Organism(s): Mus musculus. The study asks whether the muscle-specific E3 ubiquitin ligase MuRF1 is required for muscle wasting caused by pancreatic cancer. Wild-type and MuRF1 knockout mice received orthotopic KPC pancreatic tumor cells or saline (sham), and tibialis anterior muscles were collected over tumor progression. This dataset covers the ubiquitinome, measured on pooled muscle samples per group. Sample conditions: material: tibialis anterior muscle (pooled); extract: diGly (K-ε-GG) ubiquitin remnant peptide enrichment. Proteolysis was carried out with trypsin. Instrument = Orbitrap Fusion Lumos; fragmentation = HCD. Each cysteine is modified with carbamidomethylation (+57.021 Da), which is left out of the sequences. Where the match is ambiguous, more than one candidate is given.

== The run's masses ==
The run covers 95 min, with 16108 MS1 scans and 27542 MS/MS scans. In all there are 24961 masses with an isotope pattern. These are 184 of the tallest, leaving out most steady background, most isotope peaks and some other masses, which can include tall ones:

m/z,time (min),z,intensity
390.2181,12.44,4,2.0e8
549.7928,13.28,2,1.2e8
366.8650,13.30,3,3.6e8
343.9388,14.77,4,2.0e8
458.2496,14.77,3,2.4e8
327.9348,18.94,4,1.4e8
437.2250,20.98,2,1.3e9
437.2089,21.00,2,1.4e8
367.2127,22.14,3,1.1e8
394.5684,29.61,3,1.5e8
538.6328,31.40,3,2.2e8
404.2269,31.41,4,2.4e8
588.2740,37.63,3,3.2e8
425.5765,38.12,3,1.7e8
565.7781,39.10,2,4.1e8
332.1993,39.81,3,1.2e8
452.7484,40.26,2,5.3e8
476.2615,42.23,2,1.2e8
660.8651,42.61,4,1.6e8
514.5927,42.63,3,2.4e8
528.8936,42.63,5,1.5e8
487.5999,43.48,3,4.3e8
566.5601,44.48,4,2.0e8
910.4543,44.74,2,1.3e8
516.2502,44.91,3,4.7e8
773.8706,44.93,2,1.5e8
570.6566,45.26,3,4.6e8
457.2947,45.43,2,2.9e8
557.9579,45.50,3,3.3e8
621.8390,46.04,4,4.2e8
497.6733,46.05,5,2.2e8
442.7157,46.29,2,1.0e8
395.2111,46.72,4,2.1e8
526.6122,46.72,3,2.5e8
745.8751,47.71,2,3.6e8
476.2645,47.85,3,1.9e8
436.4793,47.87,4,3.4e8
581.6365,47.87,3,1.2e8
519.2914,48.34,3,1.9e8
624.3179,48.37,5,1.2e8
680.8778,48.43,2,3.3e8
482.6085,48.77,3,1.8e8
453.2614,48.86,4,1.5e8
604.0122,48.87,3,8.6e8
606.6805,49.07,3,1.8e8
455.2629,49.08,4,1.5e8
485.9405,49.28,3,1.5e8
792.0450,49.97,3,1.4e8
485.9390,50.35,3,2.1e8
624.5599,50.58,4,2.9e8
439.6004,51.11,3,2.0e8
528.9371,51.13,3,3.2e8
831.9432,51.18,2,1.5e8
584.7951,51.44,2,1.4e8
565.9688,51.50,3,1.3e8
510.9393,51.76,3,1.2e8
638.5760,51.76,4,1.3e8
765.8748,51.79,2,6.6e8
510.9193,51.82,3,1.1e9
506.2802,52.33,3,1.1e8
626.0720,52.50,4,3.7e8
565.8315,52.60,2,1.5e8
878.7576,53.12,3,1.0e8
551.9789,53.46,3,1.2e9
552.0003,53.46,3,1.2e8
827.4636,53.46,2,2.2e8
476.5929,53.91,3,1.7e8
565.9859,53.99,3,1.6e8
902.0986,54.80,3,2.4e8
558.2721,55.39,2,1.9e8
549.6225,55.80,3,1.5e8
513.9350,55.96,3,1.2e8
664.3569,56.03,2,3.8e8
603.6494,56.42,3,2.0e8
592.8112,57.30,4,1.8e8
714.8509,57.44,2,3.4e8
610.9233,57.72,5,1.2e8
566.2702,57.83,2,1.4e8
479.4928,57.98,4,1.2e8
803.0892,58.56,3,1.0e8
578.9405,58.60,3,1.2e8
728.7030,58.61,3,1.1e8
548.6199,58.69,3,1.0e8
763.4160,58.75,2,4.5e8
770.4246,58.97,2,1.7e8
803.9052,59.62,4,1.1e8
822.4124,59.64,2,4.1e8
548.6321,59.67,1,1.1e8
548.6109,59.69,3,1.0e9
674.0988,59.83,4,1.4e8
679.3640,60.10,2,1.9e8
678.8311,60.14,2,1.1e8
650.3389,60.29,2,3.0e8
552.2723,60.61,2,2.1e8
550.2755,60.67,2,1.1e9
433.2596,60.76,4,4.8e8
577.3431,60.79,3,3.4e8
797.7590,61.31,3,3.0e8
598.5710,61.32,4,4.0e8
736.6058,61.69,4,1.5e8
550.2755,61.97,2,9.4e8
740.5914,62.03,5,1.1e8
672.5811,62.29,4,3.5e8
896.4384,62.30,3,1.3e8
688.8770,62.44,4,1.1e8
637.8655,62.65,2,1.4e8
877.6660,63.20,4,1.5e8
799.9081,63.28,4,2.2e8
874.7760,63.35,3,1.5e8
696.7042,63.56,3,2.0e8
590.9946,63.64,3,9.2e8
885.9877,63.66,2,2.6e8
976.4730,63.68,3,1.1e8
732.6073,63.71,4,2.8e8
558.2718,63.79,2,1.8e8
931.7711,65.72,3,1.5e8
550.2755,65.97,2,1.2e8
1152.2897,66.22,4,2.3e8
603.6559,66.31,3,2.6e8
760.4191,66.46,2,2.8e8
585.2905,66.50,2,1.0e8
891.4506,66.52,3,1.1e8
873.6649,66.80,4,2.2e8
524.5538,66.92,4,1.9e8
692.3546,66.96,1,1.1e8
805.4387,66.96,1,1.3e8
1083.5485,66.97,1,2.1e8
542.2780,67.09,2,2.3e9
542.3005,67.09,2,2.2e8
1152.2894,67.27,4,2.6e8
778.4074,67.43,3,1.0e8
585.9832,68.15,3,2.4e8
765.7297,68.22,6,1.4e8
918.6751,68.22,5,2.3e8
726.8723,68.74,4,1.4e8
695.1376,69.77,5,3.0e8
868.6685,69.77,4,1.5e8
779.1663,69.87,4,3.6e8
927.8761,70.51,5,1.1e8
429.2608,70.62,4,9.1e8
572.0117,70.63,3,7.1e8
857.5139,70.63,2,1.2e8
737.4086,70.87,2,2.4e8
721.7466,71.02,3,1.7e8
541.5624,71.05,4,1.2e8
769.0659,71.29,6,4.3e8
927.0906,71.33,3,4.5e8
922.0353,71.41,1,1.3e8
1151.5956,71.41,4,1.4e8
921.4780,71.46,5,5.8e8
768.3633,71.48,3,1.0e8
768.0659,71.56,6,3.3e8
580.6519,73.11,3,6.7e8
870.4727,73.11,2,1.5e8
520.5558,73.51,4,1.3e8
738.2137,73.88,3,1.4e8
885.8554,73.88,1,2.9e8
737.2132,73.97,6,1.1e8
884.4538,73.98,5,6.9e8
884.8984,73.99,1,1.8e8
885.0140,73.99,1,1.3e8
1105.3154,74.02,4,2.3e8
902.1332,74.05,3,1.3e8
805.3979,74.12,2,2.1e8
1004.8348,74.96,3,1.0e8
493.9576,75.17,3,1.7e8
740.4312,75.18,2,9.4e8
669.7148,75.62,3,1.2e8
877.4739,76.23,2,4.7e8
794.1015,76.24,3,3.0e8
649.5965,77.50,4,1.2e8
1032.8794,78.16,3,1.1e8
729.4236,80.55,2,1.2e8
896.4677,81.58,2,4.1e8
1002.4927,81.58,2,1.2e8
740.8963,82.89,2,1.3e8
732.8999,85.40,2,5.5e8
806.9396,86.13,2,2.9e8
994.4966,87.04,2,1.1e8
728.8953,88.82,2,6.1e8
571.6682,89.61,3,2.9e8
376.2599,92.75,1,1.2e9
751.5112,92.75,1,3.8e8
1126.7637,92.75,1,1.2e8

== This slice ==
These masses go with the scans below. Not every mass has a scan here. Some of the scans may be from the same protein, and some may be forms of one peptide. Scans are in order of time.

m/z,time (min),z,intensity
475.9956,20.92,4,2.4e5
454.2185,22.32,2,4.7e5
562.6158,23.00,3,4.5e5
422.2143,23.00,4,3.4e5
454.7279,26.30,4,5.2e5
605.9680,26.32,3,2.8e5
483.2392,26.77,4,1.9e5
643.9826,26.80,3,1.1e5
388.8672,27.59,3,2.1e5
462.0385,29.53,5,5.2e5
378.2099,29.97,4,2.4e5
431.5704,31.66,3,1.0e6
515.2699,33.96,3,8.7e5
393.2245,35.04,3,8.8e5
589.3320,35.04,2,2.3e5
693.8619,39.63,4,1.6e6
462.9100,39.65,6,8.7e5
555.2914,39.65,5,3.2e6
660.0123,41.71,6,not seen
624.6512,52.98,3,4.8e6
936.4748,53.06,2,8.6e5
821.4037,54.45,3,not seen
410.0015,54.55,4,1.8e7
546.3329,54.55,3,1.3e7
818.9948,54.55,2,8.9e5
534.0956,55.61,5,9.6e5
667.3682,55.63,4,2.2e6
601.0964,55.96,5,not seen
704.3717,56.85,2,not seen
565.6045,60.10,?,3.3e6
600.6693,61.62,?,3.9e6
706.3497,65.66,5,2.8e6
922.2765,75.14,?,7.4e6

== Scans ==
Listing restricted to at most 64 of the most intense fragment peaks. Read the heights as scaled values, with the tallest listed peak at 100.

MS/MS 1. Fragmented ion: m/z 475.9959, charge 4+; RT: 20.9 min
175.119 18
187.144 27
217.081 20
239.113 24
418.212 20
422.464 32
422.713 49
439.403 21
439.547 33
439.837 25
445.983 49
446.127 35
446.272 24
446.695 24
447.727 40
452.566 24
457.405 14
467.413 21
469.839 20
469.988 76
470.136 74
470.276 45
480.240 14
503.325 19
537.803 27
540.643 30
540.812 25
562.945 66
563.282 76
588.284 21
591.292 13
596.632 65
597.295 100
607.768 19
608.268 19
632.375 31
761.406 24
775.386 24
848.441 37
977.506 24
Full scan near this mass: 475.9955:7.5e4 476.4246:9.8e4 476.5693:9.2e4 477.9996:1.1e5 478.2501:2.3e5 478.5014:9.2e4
Labelled peaks: 597.295 y10^2; 563.282 y14^3+i; 562.945 y14^3; 596.632 y15^3; 422.713 y14^4+i; 447.727 y15^4; 848.441 y7; 422.464 y14^4; 632.375 y5; 187.144 a2; 761.406 y6; 775.386 y13^2; 977.506 y8; 588.284 y10-H2O^2; 503.325 y4; 480.240 y8-H2O^2
Hits:
- ITHEKVSEESEELRSK: 0.99

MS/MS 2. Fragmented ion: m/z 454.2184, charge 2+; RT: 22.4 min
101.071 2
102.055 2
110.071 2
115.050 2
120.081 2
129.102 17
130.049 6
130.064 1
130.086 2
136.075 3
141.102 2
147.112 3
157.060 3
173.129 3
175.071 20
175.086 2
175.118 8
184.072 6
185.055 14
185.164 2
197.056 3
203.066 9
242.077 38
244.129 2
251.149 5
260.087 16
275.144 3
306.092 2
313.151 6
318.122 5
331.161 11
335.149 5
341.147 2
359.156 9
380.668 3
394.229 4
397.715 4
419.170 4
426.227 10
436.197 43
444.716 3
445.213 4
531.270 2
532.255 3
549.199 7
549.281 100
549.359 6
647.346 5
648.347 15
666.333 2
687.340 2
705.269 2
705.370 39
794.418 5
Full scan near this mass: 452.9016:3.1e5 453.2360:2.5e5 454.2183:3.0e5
Labelled peaks: 549.281 y4; 436.197 y3; 705.370 y6; 242.077 b3-H2O; 175.071 a2; 260.087 b3; 648.347 y5; 185.055 b2-H2O; 331.161 a4; 359.156 b4; 203.066 b2; 175.118 y1; 318.122 y2-NH3; 335.149 y2; 419.170 y3-NH3; 445.213 precursor-H2O^2; 275.144 y4^2; 532.255 y4-NH3; 244.129 SGV internal; 531.270 y4-H2O; 341.147 b4-H2O
Hits:
- DSGVITCR: 0.99

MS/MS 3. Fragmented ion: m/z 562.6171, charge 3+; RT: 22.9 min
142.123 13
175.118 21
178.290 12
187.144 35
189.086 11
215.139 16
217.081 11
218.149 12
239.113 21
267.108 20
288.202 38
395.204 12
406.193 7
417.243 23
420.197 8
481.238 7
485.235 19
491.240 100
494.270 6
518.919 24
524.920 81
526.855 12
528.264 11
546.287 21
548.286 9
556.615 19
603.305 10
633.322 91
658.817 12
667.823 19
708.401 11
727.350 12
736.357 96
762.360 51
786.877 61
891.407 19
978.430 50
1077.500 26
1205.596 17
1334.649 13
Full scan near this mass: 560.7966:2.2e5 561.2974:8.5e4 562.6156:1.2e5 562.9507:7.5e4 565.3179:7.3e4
Relative to scan 1, this peptide measures about 215.13 Da lighter. Moved by the same mass, divided by the ion's charge: scan 1's y4 to 288.202 (y2 here), y5 to 417.243 (y3 here), y6 to 546.287 (y4 here), y7 to 633.322 (y5 here), y13^2 to 667.823 (y11^2 here).
Labelled peaks: 491.240 y12^3; 736.357 y12^2; 633.322 y5; 524.920 y13^3; 786.877 y13^2; 762.360 y6; 978.430 y8; 288.202 y2; 187.144 a2; 1077.500 y9; 417.243 y3; 546.287 y4; 175.118 y1; 239.113 TH internal; 267.108 HE internal; 556.615 precursor-H2O^3; 891.407 y7; 667.823 y11^2; 1205.596 y10; 215.139 b2; 1334.649 y11; 727.350 y12-H2O^2; 395.204 HEK internal; 658.817 y11-H2O^2; 217.081 SE internal; 189.086 SE-CO internal; 708.401 b6; 603.305 y10^2; 481.238 b4; 494.270 HEKV internal
Hits:
- ITHEKVSEESEELR: 0.99

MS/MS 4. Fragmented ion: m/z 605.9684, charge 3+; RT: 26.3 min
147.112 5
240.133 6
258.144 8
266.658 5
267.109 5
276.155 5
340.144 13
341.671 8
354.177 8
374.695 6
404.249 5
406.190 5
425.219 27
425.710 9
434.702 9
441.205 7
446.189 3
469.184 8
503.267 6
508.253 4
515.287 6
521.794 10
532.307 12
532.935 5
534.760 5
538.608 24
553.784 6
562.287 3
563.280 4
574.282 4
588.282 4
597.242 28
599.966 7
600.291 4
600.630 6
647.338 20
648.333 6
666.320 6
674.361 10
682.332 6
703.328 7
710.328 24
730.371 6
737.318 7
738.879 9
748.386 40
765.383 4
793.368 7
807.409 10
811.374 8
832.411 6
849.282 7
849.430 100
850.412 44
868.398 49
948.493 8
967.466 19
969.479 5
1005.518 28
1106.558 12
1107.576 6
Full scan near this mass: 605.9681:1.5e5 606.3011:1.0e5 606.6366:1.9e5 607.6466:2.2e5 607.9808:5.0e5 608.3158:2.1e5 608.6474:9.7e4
Labelled peaks: 849.430 y7; 868.398 b9; 748.386 y6; 597.242 b6; 1005.518 y9; 425.219 y7^2; 710.328 b7; 538.608 y15^3; 647.338 y5; 967.466 b10; 340.144 b3; 532.307 y4; 1106.558 y10; 807.409 y15^2; 674.361 y13^2; 434.702 b9^2; 738.879 y14^2; 469.184 b4; 948.493 y8; 258.144 y2-H2O; 811.374 b8; 793.368 b8-H2O; 599.966 precursor-H2O^3; 553.784 y10^2; 374.695 y6^2; 503.267 y9^2; 682.332 a7; 600.630 precursor-NH3^3+i; 515.287 y4-NH3; 832.411 y7-NH3; 730.371 y6-H2O; 267.109 HE internal; 404.249 y3; 147.112 y1; 266.658 y4^2; 534.760 b11^2; 276.155 y2; 406.190 b8^2; 600.291 precursor-NH3^3; 562.287 y16^3; 446.189 TTDQ internal
Hits:
- MAHEGALTGVTTDQKEK: 0.99

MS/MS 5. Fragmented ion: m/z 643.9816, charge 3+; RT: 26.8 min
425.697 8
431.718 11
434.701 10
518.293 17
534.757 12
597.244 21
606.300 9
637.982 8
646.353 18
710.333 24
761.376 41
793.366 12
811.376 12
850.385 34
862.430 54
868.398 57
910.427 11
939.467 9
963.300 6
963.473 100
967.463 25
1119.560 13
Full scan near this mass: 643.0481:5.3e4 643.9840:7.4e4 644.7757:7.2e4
Against scan 4, this peptide measures about 114.04 Da heavier. The peaks in common include that scan's b6, b7, b8, b9, b9^2, b10 and b11^2. Moved by the same mass, divided by the ion's charge: that scan's y3 to 518.293, y4 to 646.353, y5 to 761.376, y6 to 862.430, y6^2 to 431.718.
Labelled peaks: 963.473 y7; 868.398 b9; 862.430 y6; 761.376 y5; 850.385 b9-H2O; 967.463 b10; 710.333 b7; 597.244 b6; 646.353 y4; 518.293 y3; 1119.560 y9; 811.376 b8; 534.757 b11^2; 793.366 b8-H2O; 431.718 y6^2; 434.701 b9^2; 939.467 a10; 637.982 precursor-H2O^3; 425.697 b9-H2O^2
Hits:
- MAHEGALTGVTTDQK[+114.0429]EK: 0.99

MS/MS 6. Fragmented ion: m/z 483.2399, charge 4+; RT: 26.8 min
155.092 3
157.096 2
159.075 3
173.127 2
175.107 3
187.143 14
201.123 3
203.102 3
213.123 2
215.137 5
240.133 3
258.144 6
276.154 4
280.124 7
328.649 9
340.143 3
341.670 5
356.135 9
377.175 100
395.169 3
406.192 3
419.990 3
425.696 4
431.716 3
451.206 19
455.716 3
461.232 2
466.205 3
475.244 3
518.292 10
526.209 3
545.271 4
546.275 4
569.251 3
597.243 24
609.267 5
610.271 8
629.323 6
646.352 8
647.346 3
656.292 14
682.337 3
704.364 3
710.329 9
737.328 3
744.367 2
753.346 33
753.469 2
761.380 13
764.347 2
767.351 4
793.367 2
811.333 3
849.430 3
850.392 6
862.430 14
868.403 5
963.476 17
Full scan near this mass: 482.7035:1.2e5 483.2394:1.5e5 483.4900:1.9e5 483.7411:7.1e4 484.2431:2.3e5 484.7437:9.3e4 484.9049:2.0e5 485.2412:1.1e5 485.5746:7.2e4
Same neutral mass as scan 5, at another charge and at about the same time. Recurring here: that scan's b7, b9, y3, y4, y5, y6, y6^2 and y7.
Labelled peaks: 597.243 b6; 963.476 y7; 862.430 y6; 761.380 y5; 518.292 y3; 710.329 b7; 646.352 y4; 629.323 y4-NH3; 850.392 b9-H2O; 258.144 y2-H2O; 868.403 b9; 425.696 b9-H2O^2; 276.154 y2; 569.251 a6; 340.143 b3; 682.337 a7; 526.209 b5; 395.169 AHEG internal; 406.192 b8^2; 431.716 y6^2; 793.367 b8-H2O
Hits:
- MAHEGALTGVTTDQK[+114.0429]EK: 0.99

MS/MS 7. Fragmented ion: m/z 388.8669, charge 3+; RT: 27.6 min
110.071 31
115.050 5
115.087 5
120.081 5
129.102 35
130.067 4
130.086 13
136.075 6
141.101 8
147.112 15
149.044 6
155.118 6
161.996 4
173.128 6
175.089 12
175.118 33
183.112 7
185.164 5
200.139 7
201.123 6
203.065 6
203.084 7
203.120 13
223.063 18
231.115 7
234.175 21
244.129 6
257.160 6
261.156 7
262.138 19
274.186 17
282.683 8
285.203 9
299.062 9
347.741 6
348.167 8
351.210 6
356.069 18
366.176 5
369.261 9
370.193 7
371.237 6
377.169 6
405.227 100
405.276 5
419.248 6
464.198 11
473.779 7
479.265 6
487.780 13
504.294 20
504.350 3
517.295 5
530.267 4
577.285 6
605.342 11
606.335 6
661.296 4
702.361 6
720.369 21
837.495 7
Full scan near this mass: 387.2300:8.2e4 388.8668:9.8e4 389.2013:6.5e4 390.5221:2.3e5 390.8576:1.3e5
Labelled peaks: 405.227 y3; 175.118 y1; 720.369 y6; 504.294 y4; 274.186 y2; 203.120 y3^2; 175.089 a2; 605.342 y5; 203.084 b2; 702.361 y6-H2O; 257.160 y2-NH3; 661.296 b5
Hits:
- MAK[+114.0429]DTVMVR: 0.99

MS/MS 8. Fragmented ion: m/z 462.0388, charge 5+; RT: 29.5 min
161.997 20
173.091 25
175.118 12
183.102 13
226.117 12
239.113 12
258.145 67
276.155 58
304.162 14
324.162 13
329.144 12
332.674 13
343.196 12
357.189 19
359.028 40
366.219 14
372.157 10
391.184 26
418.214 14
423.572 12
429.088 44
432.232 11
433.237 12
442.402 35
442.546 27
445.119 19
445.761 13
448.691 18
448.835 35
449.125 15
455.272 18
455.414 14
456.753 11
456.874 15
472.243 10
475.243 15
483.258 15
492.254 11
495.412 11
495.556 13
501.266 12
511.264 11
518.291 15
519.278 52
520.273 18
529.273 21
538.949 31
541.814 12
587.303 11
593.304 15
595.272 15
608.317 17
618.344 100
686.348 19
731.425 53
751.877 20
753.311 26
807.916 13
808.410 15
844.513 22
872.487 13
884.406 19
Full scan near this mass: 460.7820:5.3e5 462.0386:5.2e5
Labelled peaks: 618.344 y5; 258.145 y2-H2O; 276.155 y2; 731.425 y6; 519.278 y4; 538.949 y15^3; 391.184 y3; 173.091 b2; 844.513 y7; 529.273 b4; 593.304 y16^3; 366.219 y6^2; 807.916 y15^2; 501.266 y4-H2O; 343.196 VKD internal; 511.264 b4-H2O; 472.243 VKDE internal
Hits:
- ATNK[+114.0429]YGTDHTSATLIVKDEK: 0.90

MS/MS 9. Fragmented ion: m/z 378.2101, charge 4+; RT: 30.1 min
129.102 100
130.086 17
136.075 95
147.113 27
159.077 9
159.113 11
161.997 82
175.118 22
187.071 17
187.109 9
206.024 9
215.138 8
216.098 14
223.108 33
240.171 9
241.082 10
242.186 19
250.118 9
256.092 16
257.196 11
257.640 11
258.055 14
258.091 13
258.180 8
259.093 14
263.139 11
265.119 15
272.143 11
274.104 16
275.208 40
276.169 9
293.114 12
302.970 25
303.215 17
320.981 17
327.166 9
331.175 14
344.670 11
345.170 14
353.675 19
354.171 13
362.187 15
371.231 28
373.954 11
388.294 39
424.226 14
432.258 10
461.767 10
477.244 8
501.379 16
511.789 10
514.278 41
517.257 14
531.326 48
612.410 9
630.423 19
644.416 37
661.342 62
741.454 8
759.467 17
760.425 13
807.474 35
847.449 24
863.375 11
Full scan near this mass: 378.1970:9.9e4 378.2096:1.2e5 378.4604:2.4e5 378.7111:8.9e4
Labelled peaks: 129.102 b2^2; 136.075 immonium Y; 275.208 y2; 388.294 y3; 371.231 y6-H2O^2; 147.113 y1; 630.423 y5; 759.467 y6; 130.086 y1-NH3; 501.379 y4; 863.375 b7-NH3; 373.954 precursor-NH3^4; 257.196 b2; 461.767 y7^2; 240.171 b2-NH3; 612.410 y5-H2O; 741.454 y6-H2O; 258.180 y2-NH3
Hits:
- KKDESYEELLKK: 0.99

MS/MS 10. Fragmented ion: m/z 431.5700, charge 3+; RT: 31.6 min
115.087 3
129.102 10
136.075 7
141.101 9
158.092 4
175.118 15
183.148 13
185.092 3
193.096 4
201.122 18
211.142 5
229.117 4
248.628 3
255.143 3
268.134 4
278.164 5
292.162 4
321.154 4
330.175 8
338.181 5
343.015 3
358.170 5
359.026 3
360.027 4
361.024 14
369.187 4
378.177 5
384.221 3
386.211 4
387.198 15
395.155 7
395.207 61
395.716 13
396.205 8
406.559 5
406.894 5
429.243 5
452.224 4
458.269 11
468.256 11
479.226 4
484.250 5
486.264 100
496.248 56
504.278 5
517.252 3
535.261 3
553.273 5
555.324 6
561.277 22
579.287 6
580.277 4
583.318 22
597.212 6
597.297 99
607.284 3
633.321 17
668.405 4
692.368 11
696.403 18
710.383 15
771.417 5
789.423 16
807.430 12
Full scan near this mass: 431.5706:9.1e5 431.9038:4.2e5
Labelled peaks: 486.264 b4; 597.297 y5; 395.207 y3; 496.248 y4; 583.318 b5; 696.403 b6; 633.321 PLTTGY internal; 789.423 y7-H2O; 710.383 y6; 175.118 y1; 387.198 b3; 183.148 PL-CO internal; 807.430 y7; 692.368 y6-H2O; 468.256 b4-H2O; 458.269 a4; 330.175 b2; 136.075 immonium Y; 579.287 y5-H2O; 555.324 a5; 378.177 y3-NH3; 211.142 PL internal; 338.181 y2; 158.092 y1-NH3; 668.405 a6; 479.226 y4-NH3; 369.187 b3-H2O; 580.277 y5-NH3; 321.154 y2-NH3; 292.162 b5^2; 248.628 y4^2
Hits:
- K[+114.0429]SGVPLTTGYR: 0.99

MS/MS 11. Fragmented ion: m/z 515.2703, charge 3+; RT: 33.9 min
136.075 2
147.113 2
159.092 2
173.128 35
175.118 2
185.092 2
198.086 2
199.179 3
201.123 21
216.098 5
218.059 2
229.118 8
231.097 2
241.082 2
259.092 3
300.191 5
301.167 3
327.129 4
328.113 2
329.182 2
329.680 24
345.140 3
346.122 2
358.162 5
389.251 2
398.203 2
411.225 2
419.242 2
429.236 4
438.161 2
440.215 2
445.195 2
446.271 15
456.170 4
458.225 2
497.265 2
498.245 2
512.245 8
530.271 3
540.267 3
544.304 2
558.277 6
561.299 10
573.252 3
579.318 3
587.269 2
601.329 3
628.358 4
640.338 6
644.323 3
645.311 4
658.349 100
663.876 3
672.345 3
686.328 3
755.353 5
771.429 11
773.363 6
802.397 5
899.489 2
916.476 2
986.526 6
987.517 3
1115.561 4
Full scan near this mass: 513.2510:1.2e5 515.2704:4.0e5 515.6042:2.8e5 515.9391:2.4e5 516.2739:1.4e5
Labelled peaks: 658.349 y5; 173.128 a2; 329.680 y5^2; 201.123 b2; 446.271 y3; 771.429 y6; 561.299 y4; 229.118 VE internal; 512.245 PDGK[+114.0429] internal; 558.277 b5; 773.363 b7; 640.338 y5-H2O; 986.526 y8; 216.098 SQ internal; 755.353 b7-H2O; 300.191 b3; 358.162 VEE internal; 327.129 ESQ-H2O internal; 645.311 b6; 429.236 b4; 1115.561 y9; 259.092 EE internal; 345.140 ESQ internal; 672.345 y11^2; 540.267 b5-H2O; 147.113 y1; 329.182 SQL internal; 198.086 SQ-H2O internal; 241.082 EE-H2O internal; 899.489 y7; 328.113 EES-H2O internal; 411.225 b4-H2O; 389.251 y2; 445.195 VEES internal; 346.122 EES internal; 458.225 ESQL internal; 231.097 EE-CO internal
Hits:
- SLVEESQLPDGK[+114.0429]K: 0.99

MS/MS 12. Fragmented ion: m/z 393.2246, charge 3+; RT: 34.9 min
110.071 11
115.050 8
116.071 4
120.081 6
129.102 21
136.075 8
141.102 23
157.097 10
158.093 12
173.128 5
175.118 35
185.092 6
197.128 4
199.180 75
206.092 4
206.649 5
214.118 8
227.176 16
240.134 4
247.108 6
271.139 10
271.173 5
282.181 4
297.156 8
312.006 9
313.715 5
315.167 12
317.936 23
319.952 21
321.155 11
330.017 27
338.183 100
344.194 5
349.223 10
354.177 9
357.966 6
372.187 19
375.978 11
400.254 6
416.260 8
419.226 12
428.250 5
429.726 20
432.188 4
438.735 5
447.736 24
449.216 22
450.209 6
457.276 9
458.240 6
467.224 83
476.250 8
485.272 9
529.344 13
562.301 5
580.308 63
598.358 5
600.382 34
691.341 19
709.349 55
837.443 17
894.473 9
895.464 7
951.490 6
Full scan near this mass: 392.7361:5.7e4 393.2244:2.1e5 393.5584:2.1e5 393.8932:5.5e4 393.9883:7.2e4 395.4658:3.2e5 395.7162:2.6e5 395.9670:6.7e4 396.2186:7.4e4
Labelled peaks: 338.183 y2; 467.224 y3; 199.180 a2; 580.308 y4; 709.349 y5; 175.118 y1; 449.216 y3-H2O; 372.187 K[+114.0429]E internal; 691.341 y5-H2O; 227.176 b2; 158.093 y1-NH3; 321.155 y2-NH3; 354.177 K[+114.0429]E-H2O internal; 485.272 IK[+114.0429]E internal; 136.075 immonium Y; 476.250 y6^2; 951.490 y6; 344.194 K[+114.0429]E-CO internal; 598.358 b4; 562.301 y4-H2O
Hits:
- LIK[+114.0429]EIEYR: 0.99

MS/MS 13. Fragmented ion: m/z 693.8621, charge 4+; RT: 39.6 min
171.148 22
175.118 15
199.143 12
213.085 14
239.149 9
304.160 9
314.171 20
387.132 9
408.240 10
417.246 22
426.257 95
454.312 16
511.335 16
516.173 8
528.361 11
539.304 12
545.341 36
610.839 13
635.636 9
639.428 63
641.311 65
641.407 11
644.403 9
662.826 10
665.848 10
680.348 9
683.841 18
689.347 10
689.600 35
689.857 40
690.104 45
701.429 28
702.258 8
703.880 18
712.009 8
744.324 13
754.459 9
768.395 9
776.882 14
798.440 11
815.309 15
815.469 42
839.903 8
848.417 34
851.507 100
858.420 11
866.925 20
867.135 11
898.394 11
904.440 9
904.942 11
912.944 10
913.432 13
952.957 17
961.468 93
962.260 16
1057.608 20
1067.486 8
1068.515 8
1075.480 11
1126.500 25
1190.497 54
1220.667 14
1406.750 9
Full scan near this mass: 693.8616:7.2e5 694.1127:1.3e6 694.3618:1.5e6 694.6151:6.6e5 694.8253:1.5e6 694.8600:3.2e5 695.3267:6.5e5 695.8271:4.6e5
Labelled peaks: 851.507 b8; 426.257 b8^2; 961.468 y14^2; 641.311 y14^3; 639.428 b6; 690.104 precursor-NH3^4+2i; 815.469 y7; 689.857 precursor-NH3^4+i; 545.341 y4; 689.600 precursor-NH3^4; 848.417 y12^2; 701.429 y6; 417.246 y3; 1057.608 y8; 683.841 b12^2; 703.880 y10^2; 952.957 y14-NH3^2; 511.335 b5; 454.312 b4; 175.118 y1; 776.882 b13^2; 1220.667 y9; 213.085 PD internal; 610.839 y9^2; 539.304 b10^2; 798.440 y7-NH3; 858.420 b14^2; 912.944 y13^2; 689.347 precursor-H2O^4; 408.240 y7^2; 644.403 y5; 239.149 b2-NH3; 387.132 PEC internal; 1406.750 y10; 768.395 y11^2; 304.160 y2; 839.903 y12-NH3^2; 516.173 PECE internal; 712.009 y16^3; 702.258 PECEW internal
Hits:
- VRVVGKPDPECEWYK[+114.0429]NGVKIER: 0.99
Probably co-isolated: VVDLM[+15.9949]AYM[+15.9949]ASKE, 2+, precursor 694.83. Ions: 199.143 b2; 314.171 b3; 744.324 y6; 1075.480 y9; 1190.497 y10

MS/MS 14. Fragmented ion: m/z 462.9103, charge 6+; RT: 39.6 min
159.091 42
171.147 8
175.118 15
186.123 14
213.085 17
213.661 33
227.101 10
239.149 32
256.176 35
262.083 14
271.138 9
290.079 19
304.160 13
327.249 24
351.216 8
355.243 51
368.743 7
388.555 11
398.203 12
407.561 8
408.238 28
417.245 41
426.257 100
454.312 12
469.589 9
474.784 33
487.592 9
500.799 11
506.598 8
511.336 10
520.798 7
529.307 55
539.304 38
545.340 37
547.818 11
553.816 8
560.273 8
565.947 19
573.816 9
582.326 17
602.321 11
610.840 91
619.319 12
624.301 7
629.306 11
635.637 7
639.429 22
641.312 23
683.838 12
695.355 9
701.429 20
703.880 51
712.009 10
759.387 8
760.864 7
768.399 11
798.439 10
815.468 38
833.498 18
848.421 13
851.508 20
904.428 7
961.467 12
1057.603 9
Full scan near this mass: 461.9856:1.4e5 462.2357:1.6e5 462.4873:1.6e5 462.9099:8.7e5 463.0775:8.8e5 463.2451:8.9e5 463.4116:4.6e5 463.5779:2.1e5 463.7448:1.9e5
The same neutral mass as scan 13, in a different charge state and at about the same time. The peaks in common include scan 13's y8, y9^2, y10^2, y11^2, y12^2, y14^2, y14^3 and y16^3.
Labelled peaks: 426.257 b8^2; 610.840 y9^2; 529.307 y8^2; 703.880 y10^2; 355.243 b3; 159.091 immonium W; 417.245 y3; 539.304 b10^2; 815.468 y7; 545.340 y4; 256.176 b2; 474.784 b9^2; 239.149 b2-NH3; 408.238 y7^2; 327.249 a3; 641.312 y14^3; 639.429 b6; 851.508 b8; 701.429 y6; 290.079 EC internal; 565.947 y12^3; 833.498 b8-H2O; 213.085 PD internal; 175.118 y1; 186.123 GK internal; 262.083 EC-CO internal; 304.160 y2; 848.421 y12^2; 683.838 b12^2; 961.467 y14^2; 398.203 GKPD internal; 454.312 b4; 619.319 b11^2; 768.399 y11^2; 602.321 y9-NH3^2; 798.439 y7-NH3; 511.336 b5; 712.009 y16^3; 227.101 PE internal; 1057.603 y8; 271.138 NGV internal; 469.589 y10^3; 695.355 y10-NH3^2; 407.561 y9^3; 759.387 y11-H2O^2; 351.216 y6^2; 368.743 b7^2; 904.428 y13-NH3^2; 520.798 y8-NH3^2
Hits:
- VRVVGKPDPECEWYK[+114.0429]NGVKIER: 0.99

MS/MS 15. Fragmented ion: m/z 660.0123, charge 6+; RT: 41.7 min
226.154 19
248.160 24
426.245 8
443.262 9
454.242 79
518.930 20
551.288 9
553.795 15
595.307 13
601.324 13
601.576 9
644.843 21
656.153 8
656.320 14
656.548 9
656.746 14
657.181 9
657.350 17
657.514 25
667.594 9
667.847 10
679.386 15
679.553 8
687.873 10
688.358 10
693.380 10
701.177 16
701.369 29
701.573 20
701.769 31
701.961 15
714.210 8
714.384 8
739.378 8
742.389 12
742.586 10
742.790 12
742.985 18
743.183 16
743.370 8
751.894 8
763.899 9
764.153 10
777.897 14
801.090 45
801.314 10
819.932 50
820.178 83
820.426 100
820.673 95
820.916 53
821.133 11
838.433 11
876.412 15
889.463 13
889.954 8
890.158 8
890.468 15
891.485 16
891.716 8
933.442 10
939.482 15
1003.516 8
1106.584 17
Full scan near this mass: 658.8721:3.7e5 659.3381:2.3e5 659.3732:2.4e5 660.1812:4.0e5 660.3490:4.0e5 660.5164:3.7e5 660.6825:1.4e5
Labelled peaks: 454.242 b4; 801.090 y21^3; 657.514 precursor-NH3^6+2i; 248.160 y2; 644.843 b11^2; 518.930 b13^3; 657.350 precursor-NH3^6+i; 679.386 b6; 939.482 y16^2; 777.897 b13^2; 595.307 b10^2; 742.389 b19^3; 687.873 y12^2; 551.288 b5; 657.181 precursor-NH3^6; 743.370 y13-NH3^2; 751.894 y13^2; 426.245 a4; 1003.516 y17^2
Hits:
- RAPEPKPEFHVHEPGKLQFEVQKVDRPVDTSETK: 0.90

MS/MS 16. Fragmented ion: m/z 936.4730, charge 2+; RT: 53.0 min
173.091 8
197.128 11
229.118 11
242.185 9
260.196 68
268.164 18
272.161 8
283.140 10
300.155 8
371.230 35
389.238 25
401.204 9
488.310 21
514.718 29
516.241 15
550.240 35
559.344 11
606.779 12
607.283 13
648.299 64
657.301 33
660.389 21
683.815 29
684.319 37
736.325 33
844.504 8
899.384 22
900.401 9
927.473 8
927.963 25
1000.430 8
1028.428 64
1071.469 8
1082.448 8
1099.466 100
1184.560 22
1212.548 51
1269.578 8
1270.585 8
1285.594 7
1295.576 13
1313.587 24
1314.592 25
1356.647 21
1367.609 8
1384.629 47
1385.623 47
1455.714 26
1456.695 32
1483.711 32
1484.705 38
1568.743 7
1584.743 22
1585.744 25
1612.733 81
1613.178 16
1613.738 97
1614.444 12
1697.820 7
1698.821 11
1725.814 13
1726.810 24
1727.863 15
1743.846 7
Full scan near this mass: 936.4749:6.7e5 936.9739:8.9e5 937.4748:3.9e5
Labelled peaks: 1099.466 b9; 1613.738 b14+i; 1612.733 b14; 260.196 y2; 648.299 b11-H2O^2; 1028.428 b8; 1212.548 b10; 1385.623 b12+i; 1384.629 b12; 1484.705 b13+i; 684.319 b12-H2O^2+i; 550.240 b9^2; 371.230 y3-H2O; 657.301 b11^2; 736.325 b6; 1483.711 b13; 514.718 b8^2; 683.815 b12-H2O^2; 1455.714 a13; 1585.744 a14+i; 927.963 precursor-NH3^2; 389.238 y3; 1314.592 b11+i; 1313.587 b11; 1726.810 b15+i; 1184.560 a10; 1584.743 a14; 899.384 b7; 488.310 y4; 660.389 y6; 516.241 b4; 607.283 b10^2+i; 1725.814 b15; 1295.576 b11-H2O; 606.779 b10^2; 559.344 y5; 229.118 VE internal; 1698.821 y15-NH3; 242.185 y2-H2O; 401.204 TAVE internal; 927.473 precursor-H2O^2; 1082.448 b9-NH3; 1367.609 b12-NH3; 300.155 AVE internal; 173.091 TA internal; 1071.469 a9; 844.504 y8; 272.161 TAV internal; 1000.430 a8; 1285.594 a11; 1697.820 y15-H2O
Hits:
- RTEEGYYEAITAVELK: 0.99

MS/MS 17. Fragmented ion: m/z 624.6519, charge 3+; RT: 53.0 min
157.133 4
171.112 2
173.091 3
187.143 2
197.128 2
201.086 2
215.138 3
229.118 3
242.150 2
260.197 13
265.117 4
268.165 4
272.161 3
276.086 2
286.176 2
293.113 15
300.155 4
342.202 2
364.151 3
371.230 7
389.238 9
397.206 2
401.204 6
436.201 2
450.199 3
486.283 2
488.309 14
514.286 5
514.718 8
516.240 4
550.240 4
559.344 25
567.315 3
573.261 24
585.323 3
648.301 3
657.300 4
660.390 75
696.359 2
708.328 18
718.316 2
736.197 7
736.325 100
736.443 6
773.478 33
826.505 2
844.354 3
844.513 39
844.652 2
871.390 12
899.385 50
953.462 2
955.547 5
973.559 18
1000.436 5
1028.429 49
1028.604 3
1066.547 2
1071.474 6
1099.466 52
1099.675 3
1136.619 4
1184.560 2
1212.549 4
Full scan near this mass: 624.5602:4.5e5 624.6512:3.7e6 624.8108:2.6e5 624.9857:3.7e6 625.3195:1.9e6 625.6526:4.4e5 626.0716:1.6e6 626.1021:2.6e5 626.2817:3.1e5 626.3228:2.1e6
Same neutral mass as scan 16, in a different charge state and at about the same time. The peaks in common include that scan's b10, b11^2, y2, y3, y4, y5, y6 and y8.
Labelled peaks: 736.325 b6; 660.390 y6; 1099.466 b9; 899.385 b7; 1028.429 b8; 844.513 y8; 773.478 y7; 559.344 y5; 573.261 b5; 708.328 a6; 973.559 y9; 293.113 YE internal; 488.309 y4; 260.197 y2; 871.390 a7; 389.238 y3; 514.718 b8^2; 371.230 y3-H2O; 401.204 TAVE internal; 1071.474 a9; 1000.436 a8; 955.547 y9-H2O; 1136.619 y10; 516.240 b4; 550.240 b9^2; 1212.549 b10; 265.117 YE-CO internal; 300.155 AVE internal; 657.300 b11^2; 268.165 AIT-H2O internal; 450.199 b7^2; 215.138 IT internal; 272.161 TAV internal; 229.118 VE internal; 364.151 YEA internal; 173.091 TA internal; 648.301 b11-H2O^2; 718.316 b6-H2O; 286.176 AIT internal; 826.505 y8-H2O; 201.086 EA internal; 1184.560 a10; 187.143 IT-CO internal; 342.202 VEL internal; 197.128 IT-H2O internal; 171.112 AV internal
Hits:
- RTEEGYYEAITAVELK: 0.99

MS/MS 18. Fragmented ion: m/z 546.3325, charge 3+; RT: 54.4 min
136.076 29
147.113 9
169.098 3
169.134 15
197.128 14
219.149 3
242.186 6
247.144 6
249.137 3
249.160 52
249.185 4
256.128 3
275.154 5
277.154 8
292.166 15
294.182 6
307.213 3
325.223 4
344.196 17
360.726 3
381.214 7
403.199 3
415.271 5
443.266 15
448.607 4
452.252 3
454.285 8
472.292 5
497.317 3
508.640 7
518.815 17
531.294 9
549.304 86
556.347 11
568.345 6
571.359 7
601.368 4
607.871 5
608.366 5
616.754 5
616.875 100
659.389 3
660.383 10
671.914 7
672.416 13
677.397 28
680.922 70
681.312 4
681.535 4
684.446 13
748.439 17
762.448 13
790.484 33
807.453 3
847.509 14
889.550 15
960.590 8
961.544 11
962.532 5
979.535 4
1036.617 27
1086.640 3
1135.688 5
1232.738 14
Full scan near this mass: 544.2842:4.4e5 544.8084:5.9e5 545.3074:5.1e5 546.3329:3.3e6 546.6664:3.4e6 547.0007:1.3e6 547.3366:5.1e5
Labelled peaks: 616.875 y11^2; 549.304 y5; 680.922 y12^2; 249.160 a2; 790.484 y7; 136.076 immonium Y; 677.397 y6; 1036.617 y9; 344.196 PVF internal; 748.439 b6; 518.815 y9^2; 292.166 YK internal; 889.550 y8; 443.266 PVFV internal; 169.134 PV-CO internal; 197.128 PV internal; 847.509 b7; 1232.738 y11; 762.448 y13^2; 672.416 b12^2; 684.446 PVFVLK internal; 556.347 PVFVL internal; 531.294 y5-H2O; 147.113 y1; 960.590 b8; 277.154 b2; 454.285 y12^3; 671.914 y12-H2O^2; 508.640 y13^3; 381.214 y3; 294.182 y2; 242.186 LK internal; 568.345 y10^2; 247.144 VF internal; 1135.688 y10; 472.292 b8-NH3^2; 608.366 y11-NH3^2; 607.871 y11-H2O^2; 275.154 y5^2; 325.223 KPV internal; 601.368 b5; 169.098 PA internal; 256.128 PAS internal; 659.389 y6-H2O; 452.252 y4; 403.199 PASF internal; 219.149 VF-CO internal
Hits:
- LYKPVFVLKPASFK: 0.99

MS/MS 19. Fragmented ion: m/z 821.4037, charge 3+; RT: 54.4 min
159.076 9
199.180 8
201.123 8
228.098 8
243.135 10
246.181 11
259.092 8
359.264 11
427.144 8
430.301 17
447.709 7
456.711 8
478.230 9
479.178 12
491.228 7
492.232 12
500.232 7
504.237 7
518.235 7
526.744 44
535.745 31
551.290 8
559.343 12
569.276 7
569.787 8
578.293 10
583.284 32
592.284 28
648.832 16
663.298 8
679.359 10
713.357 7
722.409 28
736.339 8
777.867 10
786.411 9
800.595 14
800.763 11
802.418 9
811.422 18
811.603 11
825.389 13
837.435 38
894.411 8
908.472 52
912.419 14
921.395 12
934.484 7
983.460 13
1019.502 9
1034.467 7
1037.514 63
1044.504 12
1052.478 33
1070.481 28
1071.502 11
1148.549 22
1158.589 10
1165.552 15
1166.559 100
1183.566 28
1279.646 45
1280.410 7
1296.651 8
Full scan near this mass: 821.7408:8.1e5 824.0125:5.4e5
Labelled peaks: 1166.559 y10; 1037.514 y9; 908.472 y8; 1279.646 y11; 526.744 b11-H2O^2; 837.435 y7; 1052.478 b20^2; 583.284 b12-H2O^2; 535.745 b11^2; 722.409 y6; 1070.481 b11; 592.284 b12^2; 1183.566 b12; 1148.549 y10-H2O; 430.301 y4; 648.832 b13^2; 1165.552 b12-H2O; 912.419 b9; 983.460 b10; 825.389 b8; 492.232 b10^2; 559.343 y5; 479.178 EADY internal; 359.264 y3; 246.181 y2; 243.135 LE internal; 777.867 b15^2; 1019.502 y9-H2O; 159.076 SA internal; 201.123 SL internal; 894.411 b9-H2O; 736.339 b7-H2O; 456.711 b9^2; 1296.651 b13; 259.092 EE internal; 713.357 b14^2; 447.709 b9-H2O^2
Hits:
- NKHGETSASASLLEEADYEALVK: 0.99

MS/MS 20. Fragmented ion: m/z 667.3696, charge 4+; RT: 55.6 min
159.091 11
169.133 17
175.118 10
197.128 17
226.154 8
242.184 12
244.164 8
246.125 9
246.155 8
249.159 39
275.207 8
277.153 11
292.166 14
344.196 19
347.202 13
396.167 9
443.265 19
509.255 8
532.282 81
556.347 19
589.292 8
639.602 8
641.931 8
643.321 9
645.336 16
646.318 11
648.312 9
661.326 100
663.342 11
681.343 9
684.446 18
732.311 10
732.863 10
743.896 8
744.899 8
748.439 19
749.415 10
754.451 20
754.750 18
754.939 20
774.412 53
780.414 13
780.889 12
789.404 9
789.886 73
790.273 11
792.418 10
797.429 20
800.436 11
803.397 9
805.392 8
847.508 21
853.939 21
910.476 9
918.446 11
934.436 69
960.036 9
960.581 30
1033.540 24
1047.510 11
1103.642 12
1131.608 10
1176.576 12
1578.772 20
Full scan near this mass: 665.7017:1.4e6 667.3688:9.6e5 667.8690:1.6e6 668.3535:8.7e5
Compared with scan 18, this peptide measures about 1029.47 Da heavier. The peaks in common include that scan's b2, b6, b7 and b8. Shifted by that mass, divided by the ion's charge: that scan's y1 to 1176.576 (y9 here), y5 to 1578.772 (y13 here), y5^2 to 789.886 (y13^2 here), y9^2 to 1033.540 (y17^2 here), y11^2 to 1131.608 (y19^2 here).
Labelled peaks: 661.326 y6; 532.282 y5; 789.886 y13^2; 934.436 y8; 774.412 y7; 249.159 a2; 960.581 b8; 1033.540 y17^2; 853.939 y14^2; 847.508 b7; 797.429 y20^3; 1578.772 y13; 443.265 PVFV internal; 344.196 PVF internal; 748.439 b6; 556.347 PVFVL internal; 754.750 y19^3; 684.446 PVFVLK internal; 169.133 PV-CO internal; 197.128 PV internal; 645.336 PASFK[+114.0429] internal; 292.166 YK internal; 347.202 y3; 780.889 y13-H2O^2; 242.184 LK internal; 1176.576 y9; 277.153 b2; 1131.608 y19^2; 175.118 y1; 910.476 y15^2; 643.321 y6-H2O; 226.154 KP internal; 246.155 y2
Hits:
- LYKPVFVLKPASFK[+114.0429]CLEGQTAR: 0.98

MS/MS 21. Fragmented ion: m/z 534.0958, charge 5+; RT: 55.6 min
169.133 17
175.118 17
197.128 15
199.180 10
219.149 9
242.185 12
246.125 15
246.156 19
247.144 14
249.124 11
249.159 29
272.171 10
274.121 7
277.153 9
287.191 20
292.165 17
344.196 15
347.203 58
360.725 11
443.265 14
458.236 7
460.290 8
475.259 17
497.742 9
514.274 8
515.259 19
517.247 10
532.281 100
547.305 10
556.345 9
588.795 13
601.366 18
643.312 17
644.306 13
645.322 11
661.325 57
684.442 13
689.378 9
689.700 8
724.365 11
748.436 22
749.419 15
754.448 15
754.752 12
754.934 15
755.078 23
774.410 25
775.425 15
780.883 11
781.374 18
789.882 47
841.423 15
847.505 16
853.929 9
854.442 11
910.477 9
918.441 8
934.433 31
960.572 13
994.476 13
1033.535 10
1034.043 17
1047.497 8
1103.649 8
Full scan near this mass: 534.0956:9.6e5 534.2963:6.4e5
The same neutral mass as scan 20, in a different charge state and at about the same time. Shared peaks include scan 20's y6, y7, y8, y13^2, y14^2, y15^2, y17^2 and y19^3.
Labelled peaks: 532.281 y5; 347.203 y3; 661.325 y6; 789.882 y13^2; 934.433 y8; 249.159 a2; 774.410 y7; 748.436 b6; 246.156 y2; 515.259 y5-NH3; 781.374 y13-NH3^2; 601.366 b5; 643.312 y6-H2O; 292.165 YK internal; 475.259 y4; 175.118 y1; 169.133 PV-CO internal; 1034.043 y17^2+i; 847.505 b7; 197.128 PV internal; 344.196 PVF internal; 246.125 CL-CO internal; 443.265 PVFV internal; 247.144 VF internal; 644.306 y6-NH3; 588.795 y9^2; 684.442 PVFVLK internal; 242.185 LK internal; 754.752 y19^3; 780.883 y13-H2O^2; 1033.535 y17^2; 910.477 y15^2; 277.153 b2; 689.378 y17^3; 853.929 y14^2; 219.149 VF-CO internal; 556.345 PVFVL internal; 514.274 y5-H2O; 458.236 y4-NH3; 274.121 CL internal
Hits:
- LYKPVFVLKPASFK[+114.0429]CLEGQTAR: 0.98

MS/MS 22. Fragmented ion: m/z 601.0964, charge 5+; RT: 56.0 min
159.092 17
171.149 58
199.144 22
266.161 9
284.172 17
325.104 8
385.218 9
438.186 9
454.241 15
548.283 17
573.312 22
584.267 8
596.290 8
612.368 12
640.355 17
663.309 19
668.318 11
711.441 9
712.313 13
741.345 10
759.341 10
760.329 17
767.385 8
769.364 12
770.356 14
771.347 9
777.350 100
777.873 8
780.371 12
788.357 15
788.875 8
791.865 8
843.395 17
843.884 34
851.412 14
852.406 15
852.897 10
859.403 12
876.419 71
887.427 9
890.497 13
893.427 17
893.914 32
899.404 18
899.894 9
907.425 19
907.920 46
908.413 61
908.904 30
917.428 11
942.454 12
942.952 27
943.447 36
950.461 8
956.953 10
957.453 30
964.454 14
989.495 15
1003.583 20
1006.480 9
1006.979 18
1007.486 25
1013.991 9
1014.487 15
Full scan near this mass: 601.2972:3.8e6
Labelled peaks: 777.350 y6; 876.419 y7; 171.149 a2; 943.447 b16^2+i; 942.952 b16^2; 1007.486 b17^2+i; 199.144 b2; 663.309 y5; 1006.979 b17^2; 548.283 y4; 284.172 y2; 640.355 b6; 760.329 y6-NH3; 159.092 immonium W; 989.495 y8; 851.412 y14^2; 780.371 b20^3; 769.364 y13-NH3^2; 859.403 y7-NH3; 612.368 a6; 759.341 y6-H2O; 266.161 y2-H2O; 385.218 y3; 950.461 b9-NH3; 777.873 y13^2
Hits:
- VVGRPMPETFWFHN[+0.9840]GQQIVNDYTHK: 0.45
- VVGRPMPETFWFHNGQQIVNDYTHK as its M+1 isotope: 0.25
- VVGRPMPETFWFHNGQQ[+0.9840]IVNDYTHK: 0.15
- VVGRPMPETFWFHNGQ[+0.9840]QIVNDYTHK: 0.05

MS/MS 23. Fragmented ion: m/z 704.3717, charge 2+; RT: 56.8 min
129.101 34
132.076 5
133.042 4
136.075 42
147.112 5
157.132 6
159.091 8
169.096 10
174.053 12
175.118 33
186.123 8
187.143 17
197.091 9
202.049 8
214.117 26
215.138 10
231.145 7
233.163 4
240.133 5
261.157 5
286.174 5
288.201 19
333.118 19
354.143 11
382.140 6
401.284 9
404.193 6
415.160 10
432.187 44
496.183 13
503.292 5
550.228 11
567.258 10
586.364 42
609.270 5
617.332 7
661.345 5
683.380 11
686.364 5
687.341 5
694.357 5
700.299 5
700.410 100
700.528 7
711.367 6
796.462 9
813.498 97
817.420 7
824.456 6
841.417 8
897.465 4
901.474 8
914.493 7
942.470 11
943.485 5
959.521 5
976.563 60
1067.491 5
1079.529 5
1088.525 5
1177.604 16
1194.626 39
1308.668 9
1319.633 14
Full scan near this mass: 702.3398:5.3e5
Labelled peaks: 700.410 y6; 813.498 y7; 976.563 y8; 432.187 b3; 136.075 immonium Y; 586.364 y5; 1194.626 y9; 175.118 y1; 214.117 b2; 288.201 y2; 333.118 NW[+31.9898] internal; 1177.604 y9-NH3; 496.183 NW[+31.9898]Y internal; 683.380 y6-NH3; 354.143 W[+31.9898]Y-CO internal; 415.160 b3-NH3; 796.462 y7-NH3; 1308.668 y10; 401.284 y3; 197.091 b2-NH3; 159.091 immonium W; 186.123 a2; 382.140 W[+31.9898]Y internal; 404.193 a3; 959.521 y8-NH3
Hits:
- VNW[+31.9898]YLNGQLIR: 0.90

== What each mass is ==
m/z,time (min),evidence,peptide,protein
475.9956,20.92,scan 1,ITHEKVSEESEELRSK,Ttn
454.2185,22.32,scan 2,DSGVITCR,Ttn
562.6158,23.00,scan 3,ITHEKVSEESEELR,Ttn
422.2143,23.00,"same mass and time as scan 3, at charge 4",ITHEKVSEESEELR,Ttn
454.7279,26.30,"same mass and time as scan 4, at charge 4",MAHEGALTGVTTDQKEK,Ttn
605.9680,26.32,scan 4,MAHEGALTGVTTDQKEK,Ttn
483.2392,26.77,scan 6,MAHEGALTGVTTDQK[+114.0429]EK,Ttn
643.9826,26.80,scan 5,MAHEGALTGVTTDQK[+114.0429]EK,Ttn
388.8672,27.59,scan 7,MAK[+114.0429]DTVMVR,Ttn
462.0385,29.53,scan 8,ATNK[+114.0429]YGTDHTSATLIVKDEK,Ttn
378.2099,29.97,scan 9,KKDESYEELLKK,Ttn
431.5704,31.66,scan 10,K[+114.0429]SGVPLTTGYR,Ttn
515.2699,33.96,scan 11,SLVEESQLPDGK[+114.0429]K,Ttn
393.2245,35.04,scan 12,LIK[+114.0429]EIEYR,Ttn
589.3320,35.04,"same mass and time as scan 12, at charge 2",LIK[+114.0429]EIEYR,Ttn
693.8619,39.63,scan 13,VRVVGKPDPECEWYK[+114.0429]NGVKIER,Ttn
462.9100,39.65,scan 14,VRVVGKPDPECEWYK[+114.0429]NGVKIER,Ttn
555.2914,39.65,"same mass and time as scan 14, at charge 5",VRVVGKPDPECEWYK[+114.0429]NGVKIER,Ttn
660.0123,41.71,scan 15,RAPEPKPEFHVHEPGKLQFEVQKVDRPVDTSETK,Ttn
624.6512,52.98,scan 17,RTEEGYYEAITAVELK,Ttn
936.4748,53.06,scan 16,RTEEGYYEAITAVELK,Ttn
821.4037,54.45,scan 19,NKHGETSASASLLEEADYEALVK,Ttn
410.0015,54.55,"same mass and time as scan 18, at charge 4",LYKPVFVLKPASFK,Ttn
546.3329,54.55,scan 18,LYKPVFVLKPASFK,Ttn
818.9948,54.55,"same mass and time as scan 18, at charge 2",LYKPVFVLKPASFK,Ttn
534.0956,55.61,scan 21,LYKPVFVLKPASFK[+114.0429]CLEGQTAR,Ttn
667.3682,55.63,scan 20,LYKPVFVLKPASFK[+114.0429]CLEGQTAR,Ttn
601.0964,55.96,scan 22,VVGRPMPETFWFHN[+0.9840]GQQIVNDYTHK (modification uncertain),Ttn
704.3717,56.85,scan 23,VNW[+31.9898]YLNGQLIR,Ttn
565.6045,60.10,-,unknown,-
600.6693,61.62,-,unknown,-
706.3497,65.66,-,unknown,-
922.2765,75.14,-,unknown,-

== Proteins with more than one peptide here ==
- Scans 1, 2, 3, 4, 5, 6, 7, 8, 9, 10, 11, 12, 13, 14, 15, 16, 17, 18, 19, 20, 21, 22 and 23: 18 peptides of Titin (Ttn, A2ASS6). These scans cover residues 1119-1129, 1162-1184, 1231-1239, 1256-1263, 1460-1481, 1486-1510, 1777-1817, 1828-1844, 1878-1888, 1947-1980, 1991-2006, 2010-2025, 2028-2039 and 2105-2126 of its 35213 residues.